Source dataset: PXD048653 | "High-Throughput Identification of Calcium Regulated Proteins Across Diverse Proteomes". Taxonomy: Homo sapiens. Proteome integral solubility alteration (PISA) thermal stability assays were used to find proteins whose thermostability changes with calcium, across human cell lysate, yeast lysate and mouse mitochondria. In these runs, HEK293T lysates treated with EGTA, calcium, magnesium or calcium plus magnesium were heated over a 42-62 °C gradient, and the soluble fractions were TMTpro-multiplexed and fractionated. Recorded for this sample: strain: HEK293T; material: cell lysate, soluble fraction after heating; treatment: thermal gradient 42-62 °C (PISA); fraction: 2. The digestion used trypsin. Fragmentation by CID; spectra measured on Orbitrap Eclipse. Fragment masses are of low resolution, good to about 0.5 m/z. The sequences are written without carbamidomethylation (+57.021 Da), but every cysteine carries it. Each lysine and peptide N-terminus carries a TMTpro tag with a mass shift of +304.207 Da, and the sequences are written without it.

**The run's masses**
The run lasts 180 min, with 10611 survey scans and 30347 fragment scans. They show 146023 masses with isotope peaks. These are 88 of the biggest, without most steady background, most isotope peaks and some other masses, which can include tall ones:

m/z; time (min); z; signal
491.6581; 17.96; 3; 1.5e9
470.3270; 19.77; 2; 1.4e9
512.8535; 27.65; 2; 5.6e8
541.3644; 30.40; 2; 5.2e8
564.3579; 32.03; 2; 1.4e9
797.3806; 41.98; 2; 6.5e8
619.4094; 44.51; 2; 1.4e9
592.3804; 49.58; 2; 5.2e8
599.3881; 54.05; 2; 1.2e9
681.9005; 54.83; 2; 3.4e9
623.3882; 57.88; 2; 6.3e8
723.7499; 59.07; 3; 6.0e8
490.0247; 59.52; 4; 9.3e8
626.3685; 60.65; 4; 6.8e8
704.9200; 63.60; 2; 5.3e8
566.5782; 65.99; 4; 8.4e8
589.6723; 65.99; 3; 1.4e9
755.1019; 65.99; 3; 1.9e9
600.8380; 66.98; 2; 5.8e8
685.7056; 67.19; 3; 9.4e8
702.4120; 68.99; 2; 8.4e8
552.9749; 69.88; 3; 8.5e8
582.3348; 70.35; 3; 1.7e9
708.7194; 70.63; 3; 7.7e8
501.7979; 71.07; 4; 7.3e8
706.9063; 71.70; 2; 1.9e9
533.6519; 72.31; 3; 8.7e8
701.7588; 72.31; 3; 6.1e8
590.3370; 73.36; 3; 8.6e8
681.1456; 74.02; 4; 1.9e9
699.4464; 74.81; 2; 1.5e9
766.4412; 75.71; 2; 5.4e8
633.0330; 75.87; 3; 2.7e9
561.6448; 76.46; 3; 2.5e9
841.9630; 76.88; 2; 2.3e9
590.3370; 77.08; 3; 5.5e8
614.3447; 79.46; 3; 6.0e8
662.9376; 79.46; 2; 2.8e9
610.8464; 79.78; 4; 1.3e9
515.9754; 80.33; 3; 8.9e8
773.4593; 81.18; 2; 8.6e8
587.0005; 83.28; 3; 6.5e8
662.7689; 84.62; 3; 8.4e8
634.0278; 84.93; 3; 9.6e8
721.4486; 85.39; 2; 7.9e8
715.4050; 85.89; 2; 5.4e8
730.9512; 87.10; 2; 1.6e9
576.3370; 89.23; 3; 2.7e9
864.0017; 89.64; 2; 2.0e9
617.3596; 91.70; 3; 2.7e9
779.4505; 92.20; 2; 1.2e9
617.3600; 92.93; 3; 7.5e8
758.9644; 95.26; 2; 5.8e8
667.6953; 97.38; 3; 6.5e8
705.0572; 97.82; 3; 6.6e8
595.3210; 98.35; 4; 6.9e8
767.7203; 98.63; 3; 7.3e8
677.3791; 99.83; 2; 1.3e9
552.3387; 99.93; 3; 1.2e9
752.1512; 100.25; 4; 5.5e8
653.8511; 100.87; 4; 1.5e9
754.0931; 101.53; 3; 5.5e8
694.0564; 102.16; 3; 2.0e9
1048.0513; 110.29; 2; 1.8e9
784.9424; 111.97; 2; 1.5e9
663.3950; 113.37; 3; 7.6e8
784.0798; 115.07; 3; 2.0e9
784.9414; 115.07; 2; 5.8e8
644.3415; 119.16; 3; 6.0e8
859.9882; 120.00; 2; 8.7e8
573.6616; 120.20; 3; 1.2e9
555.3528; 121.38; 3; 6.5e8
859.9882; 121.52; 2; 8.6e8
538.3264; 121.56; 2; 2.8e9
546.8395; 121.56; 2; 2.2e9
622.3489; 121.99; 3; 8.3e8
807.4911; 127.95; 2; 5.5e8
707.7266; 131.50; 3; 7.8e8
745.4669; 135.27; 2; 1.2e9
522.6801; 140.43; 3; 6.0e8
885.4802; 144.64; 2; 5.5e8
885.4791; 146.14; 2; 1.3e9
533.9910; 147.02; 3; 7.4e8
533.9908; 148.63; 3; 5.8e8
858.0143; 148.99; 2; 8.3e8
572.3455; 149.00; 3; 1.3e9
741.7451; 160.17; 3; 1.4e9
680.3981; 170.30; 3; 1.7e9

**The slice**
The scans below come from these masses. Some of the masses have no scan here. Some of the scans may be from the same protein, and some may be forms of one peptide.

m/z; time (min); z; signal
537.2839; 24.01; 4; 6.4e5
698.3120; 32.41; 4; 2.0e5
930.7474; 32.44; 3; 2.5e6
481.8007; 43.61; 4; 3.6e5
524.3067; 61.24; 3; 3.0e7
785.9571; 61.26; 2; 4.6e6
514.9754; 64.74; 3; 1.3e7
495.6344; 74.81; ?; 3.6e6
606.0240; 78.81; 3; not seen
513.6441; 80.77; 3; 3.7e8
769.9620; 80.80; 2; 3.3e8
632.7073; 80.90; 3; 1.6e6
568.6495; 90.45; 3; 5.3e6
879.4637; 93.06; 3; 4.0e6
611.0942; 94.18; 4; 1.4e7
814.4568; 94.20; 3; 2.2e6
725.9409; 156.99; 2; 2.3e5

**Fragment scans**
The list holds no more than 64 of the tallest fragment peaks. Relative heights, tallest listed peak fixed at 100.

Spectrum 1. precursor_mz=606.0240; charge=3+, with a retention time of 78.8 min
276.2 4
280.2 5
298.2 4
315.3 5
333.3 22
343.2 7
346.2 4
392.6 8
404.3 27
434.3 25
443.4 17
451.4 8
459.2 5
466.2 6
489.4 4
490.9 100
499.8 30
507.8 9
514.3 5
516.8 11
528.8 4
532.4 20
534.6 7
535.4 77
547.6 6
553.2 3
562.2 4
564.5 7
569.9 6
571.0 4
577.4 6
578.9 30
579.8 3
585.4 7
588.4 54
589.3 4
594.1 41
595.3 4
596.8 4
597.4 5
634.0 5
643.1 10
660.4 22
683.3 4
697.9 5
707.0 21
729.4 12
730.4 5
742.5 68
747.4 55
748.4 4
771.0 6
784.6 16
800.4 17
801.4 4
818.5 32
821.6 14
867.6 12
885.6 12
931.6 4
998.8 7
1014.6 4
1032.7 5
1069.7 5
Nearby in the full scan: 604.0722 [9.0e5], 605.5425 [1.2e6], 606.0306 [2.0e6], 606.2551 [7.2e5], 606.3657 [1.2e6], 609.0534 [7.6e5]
Fragment matches:
* 276.2 = y2 +TR
* 333.3 = y3 +G
* 404.3 = y4 +A
* 532.4 = y5 +Q
* 660.4 = y6 +Q
* 747.4 = y7 +S
* 818.5 = y8 +A
* 931.6 = y9 +L
* 466.2 = y9²⁺
* 1032.7 = y10 +T
* 516.8 = y10²⁺
* 489.4 = b2 +LA
* 588.4 = b3 +V
* 784.6 = b5 +PV
* 885.6 = b6 +T
* 443.4 = b6²⁺
* 998.8 = b7 +L
* 499.8 = b7²⁺
* 1069.7 = b8 +A
* 535.4 = b8²⁺
* 578.9 = b9²⁺ +S
* 643.1 = b10²⁺ +Q
* 707.0 = b11²⁺ +Q
* 742.5 = b12²⁺ +A
* 771.0 = b13²⁺ +G
* 821.6 = b14²⁺ +T
* 315.3 = y3-H2O
* 514.3 = y5-H2O
* 729.4 = y7-H2O
* 1014.6 = y10-H2O
* 867.6 = b6-H2O
* 490.9 = b7-H2O²⁺
* 569.9 = b9-H2O²⁺
* 634.0 = b10-H2O²⁺
* 589.3 = b3+i
* 748.4 = y7+i
Top candidate: LAVPVTLASQQAGTR, probability 0.99
Source protein: AT-rich interactive domain-containing protein 3B (ARID3B, Q8IVW6)

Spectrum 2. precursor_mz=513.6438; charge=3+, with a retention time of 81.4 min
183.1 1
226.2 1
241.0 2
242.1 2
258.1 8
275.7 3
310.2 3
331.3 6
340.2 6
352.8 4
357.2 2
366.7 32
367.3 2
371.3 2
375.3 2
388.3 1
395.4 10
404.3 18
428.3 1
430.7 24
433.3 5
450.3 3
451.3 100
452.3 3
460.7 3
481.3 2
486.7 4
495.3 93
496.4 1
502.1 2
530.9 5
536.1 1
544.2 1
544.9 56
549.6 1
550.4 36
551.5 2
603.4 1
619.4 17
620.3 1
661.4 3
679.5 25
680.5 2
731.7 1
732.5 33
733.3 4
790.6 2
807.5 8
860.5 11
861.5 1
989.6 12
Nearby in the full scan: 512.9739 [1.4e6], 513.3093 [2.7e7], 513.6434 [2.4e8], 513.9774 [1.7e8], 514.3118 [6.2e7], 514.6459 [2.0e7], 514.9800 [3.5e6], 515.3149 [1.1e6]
Fragment matches:
* 451.3 = y1 +K
* 550.4 = y2 +V
* 275.7 = y2²⁺
* 679.5 = y3 +E
* 340.2 = y3²⁺
* 807.5 = y4 +Q
* 404.3 = y4²⁺
* 460.7 = y5²⁺ +L
* 619.4 = b2 +QW
* 310.2 = b2²⁺
* 732.5 = b3 +L
* 366.7 = b3²⁺
* 860.5 = b4 +Q
* 430.7 = b4²⁺
* 989.6 = b5 +E
* 495.3 = b5²⁺
* 544.9 = b6²⁺ +V
* 661.4 = y3-H2O
* 395.4 = y4-H2O²⁺
* 452.3 = y1+i
* 551.5 = y2+i
* 620.3 = b2+i
* 680.5 = y3+i
* 733.3 = b3+i
* 861.5 = b4+i
Top candidate: QWLQEVK, probability 0.99
Source protein: Aspartate aminotransferase, mitochondrial (GOT2, P00505)

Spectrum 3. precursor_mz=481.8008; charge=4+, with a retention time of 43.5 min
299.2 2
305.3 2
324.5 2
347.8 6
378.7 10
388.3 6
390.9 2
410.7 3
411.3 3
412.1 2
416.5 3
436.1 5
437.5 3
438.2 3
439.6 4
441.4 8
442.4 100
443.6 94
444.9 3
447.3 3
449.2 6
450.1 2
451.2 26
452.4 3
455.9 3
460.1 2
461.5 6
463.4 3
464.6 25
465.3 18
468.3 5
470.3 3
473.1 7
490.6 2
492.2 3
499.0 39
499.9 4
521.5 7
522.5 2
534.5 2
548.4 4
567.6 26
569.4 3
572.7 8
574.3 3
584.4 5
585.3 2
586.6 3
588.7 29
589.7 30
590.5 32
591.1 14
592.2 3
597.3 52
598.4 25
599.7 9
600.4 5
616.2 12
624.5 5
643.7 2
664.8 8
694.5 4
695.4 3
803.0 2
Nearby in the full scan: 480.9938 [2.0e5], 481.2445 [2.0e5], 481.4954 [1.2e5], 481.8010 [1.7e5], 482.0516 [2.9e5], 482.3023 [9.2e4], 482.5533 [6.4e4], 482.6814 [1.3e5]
Fragment matches:
* 451.2 = y1 +K
* 442.4 = y2²⁺ +K
* 499.0 = y3²⁺ +I
* 567.6 = y4²⁺ +H
* 378.7 = y4³⁺
* 616.2 = y5²⁺ +P
* 468.3 = b1 +Y
* 597.3 = b2 +E
* 694.5 = b3 +P
* 464.6 = b5²⁺ +PH
* 598.4 = b2+i
Top candidate: YEPPHIKK, probability 0.99
Source protein: Structural maintenance of chromosomes protein 1A (SMC1A, Q14683)

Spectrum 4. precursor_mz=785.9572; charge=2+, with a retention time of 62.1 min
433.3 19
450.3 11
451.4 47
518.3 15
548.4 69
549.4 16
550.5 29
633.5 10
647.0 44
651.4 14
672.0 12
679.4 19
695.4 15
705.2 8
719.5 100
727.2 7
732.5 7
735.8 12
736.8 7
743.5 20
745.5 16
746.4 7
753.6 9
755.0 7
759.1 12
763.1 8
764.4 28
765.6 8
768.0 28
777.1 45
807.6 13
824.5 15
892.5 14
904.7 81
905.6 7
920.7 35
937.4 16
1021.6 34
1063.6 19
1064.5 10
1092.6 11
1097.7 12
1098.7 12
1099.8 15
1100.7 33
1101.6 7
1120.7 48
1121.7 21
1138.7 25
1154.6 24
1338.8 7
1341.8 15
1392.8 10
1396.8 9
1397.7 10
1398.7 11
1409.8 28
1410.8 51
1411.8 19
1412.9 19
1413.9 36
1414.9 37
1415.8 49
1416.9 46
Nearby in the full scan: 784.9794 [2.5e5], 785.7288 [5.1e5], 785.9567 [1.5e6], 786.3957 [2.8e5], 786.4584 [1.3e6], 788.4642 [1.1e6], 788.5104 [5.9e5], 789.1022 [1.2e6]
Compared with scan 2, the neutral mass is about 31.99 Da heavier. Shared peaks include that scan's y1, y2, y3 and y4. Shifted by that mass: scan 2's b2 to 651.4, b3 to 764.4, b4 to 892.5, b5 to 1021.6.
Fragment matches:
* 451.4 = y1 +K
* 550.5 = y2 +V
* 679.4 = y3 +E
* 807.6 = y4 +Q
* 920.7 = y5 +L
* 1138.7 = y6 +W[+31.9898]
* 433.3 = b1 +Q
* 651.4 = b2 +W[+31.9898]
* 764.4 = b3 +L
* 892.5 = b4 +Q
* 1021.6 = b5 +E
* 1120.7 = b6 +V
* 633.5 = b2-H2O
* 777.1 = precursor-H2O²⁺
* 765.6 = b3+i
Top candidate: QW[+31.9898]LQEVK, probability 0.90
Source protein: Aspartate aminotransferase, mitochondrial (GOT2, P00505)

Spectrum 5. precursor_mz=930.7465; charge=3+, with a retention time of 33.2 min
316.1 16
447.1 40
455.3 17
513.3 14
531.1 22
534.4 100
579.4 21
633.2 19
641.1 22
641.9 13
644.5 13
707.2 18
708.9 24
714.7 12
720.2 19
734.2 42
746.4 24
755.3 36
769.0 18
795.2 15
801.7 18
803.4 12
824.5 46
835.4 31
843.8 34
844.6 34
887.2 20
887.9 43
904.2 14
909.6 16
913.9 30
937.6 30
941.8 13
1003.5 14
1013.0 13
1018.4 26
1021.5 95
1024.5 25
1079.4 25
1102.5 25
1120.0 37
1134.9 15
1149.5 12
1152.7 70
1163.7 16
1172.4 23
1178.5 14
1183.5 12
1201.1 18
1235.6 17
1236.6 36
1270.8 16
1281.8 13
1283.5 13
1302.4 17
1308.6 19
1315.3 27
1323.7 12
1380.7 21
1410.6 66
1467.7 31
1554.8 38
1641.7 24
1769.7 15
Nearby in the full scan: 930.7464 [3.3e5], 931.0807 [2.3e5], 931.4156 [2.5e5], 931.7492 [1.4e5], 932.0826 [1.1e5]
Fragment matches:
* 447.1 = y4
* 534.4 = y5 +S
* 835.4 = y8 +DSV
* 1021.5 = y10 +GE
* 1149.5 = y11 +Q
* 1236.6 = y12 +S
* 1323.7 = y13 +S
* 1380.7 = y14 +G
* 755.3 = y15²⁺ +E
* 824.5 = b5
* 937.6 = b6 +I
* 1024.5 = b7 +S
* 1152.7 = b8 +Q
* 1410.6 = b10 +EE
* 1467.7 = b11 +G
* 1554.8 = b12 +S
* 1641.7 = b13 +S
* 913.9 = b15²⁺ +QG
* 1079.4 = b18²⁺ +EDS
* 1172.4 = b20²⁺ +VS
* 1201.1 = b21²⁺ +G
* 1308.6 = b23²⁺ +SQ
* 1003.5 = y10-H2O
* 746.4 = y15-H2O²⁺
* 769.0 = b12-H2O²⁺
* 1120.0 = b19-H2O²⁺
* 1163.7 = b20-H2O²⁺
* 1235.6 = b22-H2O²⁺
Top candidate: GTMDDISQEEGSSQGEDSVSGSQR, probability 0.99
Source protein: Structural maintenance of chromosomes protein 1A (SMC1A, Q14683)

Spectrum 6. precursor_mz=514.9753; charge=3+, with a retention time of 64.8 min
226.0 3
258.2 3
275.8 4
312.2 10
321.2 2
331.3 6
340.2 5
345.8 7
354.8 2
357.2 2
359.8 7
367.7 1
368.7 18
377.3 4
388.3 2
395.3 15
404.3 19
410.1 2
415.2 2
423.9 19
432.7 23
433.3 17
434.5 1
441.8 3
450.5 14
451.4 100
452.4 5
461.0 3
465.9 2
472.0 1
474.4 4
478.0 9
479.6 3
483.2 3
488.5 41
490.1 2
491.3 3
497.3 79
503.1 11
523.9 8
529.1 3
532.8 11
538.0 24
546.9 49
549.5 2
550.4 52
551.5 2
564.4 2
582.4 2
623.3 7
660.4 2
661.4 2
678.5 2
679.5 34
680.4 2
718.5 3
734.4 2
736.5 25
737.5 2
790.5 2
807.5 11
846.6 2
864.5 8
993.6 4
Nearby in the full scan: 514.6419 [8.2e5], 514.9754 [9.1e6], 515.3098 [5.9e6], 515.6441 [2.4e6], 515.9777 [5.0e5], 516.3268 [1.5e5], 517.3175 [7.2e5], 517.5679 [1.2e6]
Relative to scan 2, this peptide measures about 3.99 Da heavier. Shared peaks include scan 2's y1, y2, y2²⁺, y3, y4, y4²⁺ and y5²⁺. Moved by the same mass, divided by the ion's charge: scan 2's b2 to 623.3, b2²⁺ to 312.2, b3 to 736.5, b3²⁺ to 368.7, b4 to 864.5.
Fragment matches:
* 451.4 = y1 +K
* 550.4 = y2 +V
* 275.8 = y2²⁺
* 679.5 = y3 +E
* 807.5 = y4 +Q
* 404.3 = y4²⁺
* 461.0 = y5²⁺ +L
* 623.3 = b2 +QW[+3.9949]
* 312.2 = b2²⁺
* 736.5 = b3 +L
* 368.7 = b3²⁺
* 864.5 = b4 +Q
* 432.7 = b4²⁺
* 993.6 = b5 +E
* 497.3 = b5²⁺
* 546.9 = b6²⁺ +V
* 661.4 = y3-H2O
* 790.5 = y4-NH3
* 395.3 = y4-H2O²⁺
* 718.5 = b3-H2O
* 423.9 = b4-H2O²⁺
* 488.5 = b5-H2O²⁺
* 538.0 = b6-H2O²⁺
* 452.4 = y1+i
* 551.5 = y2+i
* 680.4 = y3+i
* 737.5 = b3+i
Top candidate: QW[+3.9949]LQEVK, probability 0.90
Source protein: Aspartate aminotransferase, mitochondrial (GOT2, P00505)

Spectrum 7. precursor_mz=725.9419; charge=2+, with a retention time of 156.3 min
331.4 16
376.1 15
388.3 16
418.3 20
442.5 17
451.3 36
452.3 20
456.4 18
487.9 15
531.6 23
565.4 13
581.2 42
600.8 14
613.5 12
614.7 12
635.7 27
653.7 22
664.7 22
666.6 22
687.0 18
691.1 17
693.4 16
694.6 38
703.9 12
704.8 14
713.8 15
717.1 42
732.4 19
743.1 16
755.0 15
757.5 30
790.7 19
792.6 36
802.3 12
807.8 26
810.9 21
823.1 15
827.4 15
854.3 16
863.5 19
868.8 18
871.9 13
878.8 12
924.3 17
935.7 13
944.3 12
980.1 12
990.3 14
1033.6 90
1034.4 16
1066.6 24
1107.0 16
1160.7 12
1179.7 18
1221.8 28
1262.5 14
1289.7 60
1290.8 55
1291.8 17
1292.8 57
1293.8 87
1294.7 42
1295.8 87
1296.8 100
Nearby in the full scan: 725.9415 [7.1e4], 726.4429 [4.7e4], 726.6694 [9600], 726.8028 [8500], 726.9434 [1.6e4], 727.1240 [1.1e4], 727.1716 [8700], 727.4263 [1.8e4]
Fragment matches:
* 757.5 = y6
* 1033.6 = y8 +YL
* 418.3 = b1 +L
* 581.2 = b2 +Y
* 694.6 = b3 +L
* 935.7 = b5 +IQ
* 1066.6 = b6 +M
* 1179.7 = b7 +I
* 717.1 = precursor-H2O²⁺
Top candidate: LYLIQMIPR, probability 0.98
Source protein: Dimethyladenosine transferase 2, mitochondrial (TFB2M, Q9H5Q4)

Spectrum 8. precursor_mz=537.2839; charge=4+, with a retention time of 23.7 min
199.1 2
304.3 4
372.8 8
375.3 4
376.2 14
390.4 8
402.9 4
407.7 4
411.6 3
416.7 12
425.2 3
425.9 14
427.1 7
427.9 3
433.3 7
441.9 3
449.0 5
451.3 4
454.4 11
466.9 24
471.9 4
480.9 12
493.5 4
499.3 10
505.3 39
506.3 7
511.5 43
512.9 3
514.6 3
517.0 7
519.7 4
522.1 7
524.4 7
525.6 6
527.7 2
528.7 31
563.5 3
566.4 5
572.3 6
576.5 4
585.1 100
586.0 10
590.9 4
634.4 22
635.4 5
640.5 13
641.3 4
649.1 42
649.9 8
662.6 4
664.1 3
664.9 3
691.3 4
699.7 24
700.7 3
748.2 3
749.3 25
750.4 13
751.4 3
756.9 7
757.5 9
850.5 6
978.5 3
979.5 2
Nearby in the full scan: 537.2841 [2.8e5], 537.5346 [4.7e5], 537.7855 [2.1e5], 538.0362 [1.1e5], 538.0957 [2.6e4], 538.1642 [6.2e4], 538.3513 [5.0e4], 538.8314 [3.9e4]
Fragment matches:
* 451.3 = y1 +K
* 372.8 = y3²⁺ +HR
* 454.4 = y4²⁺ +Y
* 511.5 = y5²⁺ +N
* 585.1 = y6²⁺ +F
* 390.4 = y6³⁺
* 649.1 = y7²⁺ +Q
* 699.7 = y8²⁺ +T
* 466.9 = y8³⁺
* 756.9 = y9²⁺ +D
* 376.2 = b1 +A
* 505.3 = b2 +E
* 634.4 = b3 +E
* 749.3 = b4 +D
* 850.5 = b5 +T
* 425.9 = b5²⁺
* 978.5 = b6 +Q
* 480.9 = b6-H2O²⁺
* 506.3 = b2+i
* 635.4 = b3+i
* 750.4 = b4+i
* 979.5 = b6+i
Top candidate: AEEDTQFNYHRK, probability 0.99
Source protein: Structural maintenance of chromosomes protein 1A (SMC1A, Q14683)

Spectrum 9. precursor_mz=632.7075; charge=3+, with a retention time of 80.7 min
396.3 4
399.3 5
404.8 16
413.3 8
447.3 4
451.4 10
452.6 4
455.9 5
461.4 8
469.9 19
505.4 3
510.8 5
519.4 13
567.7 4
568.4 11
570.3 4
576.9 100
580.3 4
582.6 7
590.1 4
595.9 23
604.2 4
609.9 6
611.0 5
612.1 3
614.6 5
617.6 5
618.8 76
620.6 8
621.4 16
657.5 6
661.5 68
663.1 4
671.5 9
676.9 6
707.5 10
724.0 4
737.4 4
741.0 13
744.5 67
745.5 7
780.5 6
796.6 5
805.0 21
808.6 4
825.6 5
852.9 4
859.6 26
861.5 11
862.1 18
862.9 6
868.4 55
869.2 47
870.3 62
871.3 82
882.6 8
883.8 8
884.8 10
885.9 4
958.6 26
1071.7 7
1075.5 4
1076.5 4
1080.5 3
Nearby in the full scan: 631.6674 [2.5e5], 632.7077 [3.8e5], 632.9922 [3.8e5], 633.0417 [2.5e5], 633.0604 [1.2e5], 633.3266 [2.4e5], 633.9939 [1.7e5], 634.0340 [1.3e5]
Fragment matches:
* 657.5 = y5
* 744.5 = y6 +S
* 859.6 = y7 +D
* 958.6 = y8 +V
* 1071.7 = y9 +L
* 461.4 = b1 +R
* 825.6 = b4 +LNH
* 413.3 = b4²⁺
* 469.9 = b5²⁺ +L
* 519.4 = b6²⁺ +V
* 576.9 = b7²⁺ +D
* 620.6 = b8²⁺ +S
* 741.0 = b10²⁺ +LQ
* 805.0 = b11²⁺ +Q
* 861.5 = b12²⁺ +L
* 595.9 = y10-H2O²⁺
* 671.5 = b3-NH3
* 808.6 = b4-NH3
* 745.5 = y6+i
Top candidate: RLNHLVDSLQQLR, probability 0.99
Source protein: Nuclear pore complex protein Nup214 (NUP214, P35658)

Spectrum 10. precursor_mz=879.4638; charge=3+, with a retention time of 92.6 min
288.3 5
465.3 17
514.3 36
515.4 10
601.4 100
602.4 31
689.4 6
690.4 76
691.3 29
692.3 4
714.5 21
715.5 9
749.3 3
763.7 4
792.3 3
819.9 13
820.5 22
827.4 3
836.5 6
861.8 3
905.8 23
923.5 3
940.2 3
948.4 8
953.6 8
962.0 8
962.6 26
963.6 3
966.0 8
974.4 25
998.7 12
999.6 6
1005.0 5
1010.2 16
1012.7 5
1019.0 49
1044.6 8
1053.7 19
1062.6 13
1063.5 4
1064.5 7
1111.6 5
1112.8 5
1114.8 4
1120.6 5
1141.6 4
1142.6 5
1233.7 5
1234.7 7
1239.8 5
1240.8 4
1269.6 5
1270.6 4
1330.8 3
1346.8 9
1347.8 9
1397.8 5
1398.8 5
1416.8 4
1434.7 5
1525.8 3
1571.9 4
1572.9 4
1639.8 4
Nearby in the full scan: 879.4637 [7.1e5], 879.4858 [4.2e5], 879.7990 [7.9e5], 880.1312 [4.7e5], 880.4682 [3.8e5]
Fragment matches:
* 288.3 = y2 +LR
* 514.3 = y4 +PE
* 601.4 = y5 +S
* 714.5 = y6 +I
* 998.7 = y9 +NGL
* 1111.6 = y10 +L
* 1239.8 = y11 +Q
* 974.4 = y17²⁺
* 465.3 = b1 +C
* 690.4 = b3 +PQ
* 1141.6 = b7
* 1269.6 = b8 +Q
* 1397.8 = b9 +Q
* 1525.8 = b10 +Q
* 763.7 = b10²⁺
* 819.9 = b11²⁺ +L
* 905.8 = b13²⁺ +NG
* 962.0 = b14²⁺ +L
* 1019.0 = b15²⁺ +I
* 515.4 = y4+i
* 602.4 = y5+i
* 691.3 = b3+i
* 715.5 = y6+i
* 999.6 = y9+i
* 1240.8 = y11+i
* 1270.6 = b8+i
* 1398.8 = b9+i
Top candidate: CPQPPQEQQQLNGLISPELR, probability 0.99
Source protein: N-alpha-acetyltransferase 30 (NAA30, Q147X3)

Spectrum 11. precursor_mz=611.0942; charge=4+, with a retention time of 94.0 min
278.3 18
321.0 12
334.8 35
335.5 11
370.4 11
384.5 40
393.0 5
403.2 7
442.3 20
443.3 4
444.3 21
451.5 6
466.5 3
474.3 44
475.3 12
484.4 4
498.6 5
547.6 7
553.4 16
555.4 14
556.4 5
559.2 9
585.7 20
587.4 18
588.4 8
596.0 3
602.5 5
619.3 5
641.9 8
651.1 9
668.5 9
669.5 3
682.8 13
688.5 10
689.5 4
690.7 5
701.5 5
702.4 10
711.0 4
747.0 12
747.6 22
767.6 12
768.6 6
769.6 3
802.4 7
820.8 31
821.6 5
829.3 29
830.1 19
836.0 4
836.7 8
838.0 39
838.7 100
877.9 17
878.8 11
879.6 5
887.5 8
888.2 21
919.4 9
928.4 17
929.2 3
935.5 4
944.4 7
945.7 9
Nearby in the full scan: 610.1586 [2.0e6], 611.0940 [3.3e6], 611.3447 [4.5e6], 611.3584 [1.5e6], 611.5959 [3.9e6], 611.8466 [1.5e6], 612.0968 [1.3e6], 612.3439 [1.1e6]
Fragment matches:
* 403.2 = y3 +NNR
* 474.3 = y4 +A
* 587.4 = y5 +L
* 688.5 = y6 +T
* 838.0 = y14²⁺
* 559.2 = y14³⁺
* 887.5 = y15²⁺ +V
* 442.3 = b1 +H
* 555.4 = b2 +L
* 278.3 = b2²⁺
* 668.5 = b3 +L
* 334.8 = b3²⁺
* 767.6 = b4 +V
* 384.5 = b4²⁺
* 690.7 = b9²⁺
* 747.0 = b10²⁺ +L
* 820.8 = b11²⁺ +F
* 877.9 = b12²⁺ +N
* 928.4 = b13²⁺ +T
* 443.3 = b1+i
* 475.3 = y4+i
* 556.4 = b2+i
* 588.4 = y5+i
* 669.5 = b3+i
* 689.5 = y6+i
* 768.6 = b4+i
Top candidate: HLLVPERETLFNTLANNR, probability 0.99
Source protein: Nuclear pore complex protein Nup214 (NUP214, P35658)

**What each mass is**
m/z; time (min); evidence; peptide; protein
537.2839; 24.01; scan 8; AEEDTQFNYHRK; SMC1A
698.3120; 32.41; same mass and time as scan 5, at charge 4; GTMDDISQEEGSSQGEDSVSGSQR; SMC1A
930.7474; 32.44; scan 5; GTMDDISQEEGSSQGEDSVSGSQR; SMC1A
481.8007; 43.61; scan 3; YEPPHIKK; SMC1A
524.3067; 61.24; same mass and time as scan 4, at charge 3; QW[+31.9898]LQEVK; GOT2
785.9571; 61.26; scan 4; QW[+31.9898]LQEVK; GOT2
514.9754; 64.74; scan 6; QW[+3.9949]LQEVK; GOT2
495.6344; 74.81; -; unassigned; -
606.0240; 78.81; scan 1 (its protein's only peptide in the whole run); LAVPVTLASQQAGTR; ARID3B (rests on one peptide)
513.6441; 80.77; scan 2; QWLQEVK; GOT2
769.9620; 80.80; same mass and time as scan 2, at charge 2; QWLQEVK; GOT2
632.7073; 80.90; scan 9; RLNHLVDSLQQLR; NUP214
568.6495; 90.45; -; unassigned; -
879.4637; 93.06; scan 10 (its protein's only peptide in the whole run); CPQPPQEQQQLNGLISPELR; NAA30 (rests on one peptide)
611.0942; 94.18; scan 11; HLLVPERETLFNTLANNR; NUP214
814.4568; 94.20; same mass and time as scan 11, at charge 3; HLLVPERETLFNTLANNR; NUP214
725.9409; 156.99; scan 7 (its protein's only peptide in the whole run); LYLIQMIPR; TFB2M (rests on one peptide)

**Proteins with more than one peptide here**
- Scans 3, 5 and 8: 3 peptides of Structural maintenance of chromosomes protein 1A (SMC1A, Q14683). These scans cover residues 178-189, 600-607 and 945-968 of its 1233 residues.
- Scans 9 and 11: 2 peptides of Nuclear pore complex protein Nup214 (NUP214, P35658). These scans cover residues 848-865 and 874-886 of its 2090 residues.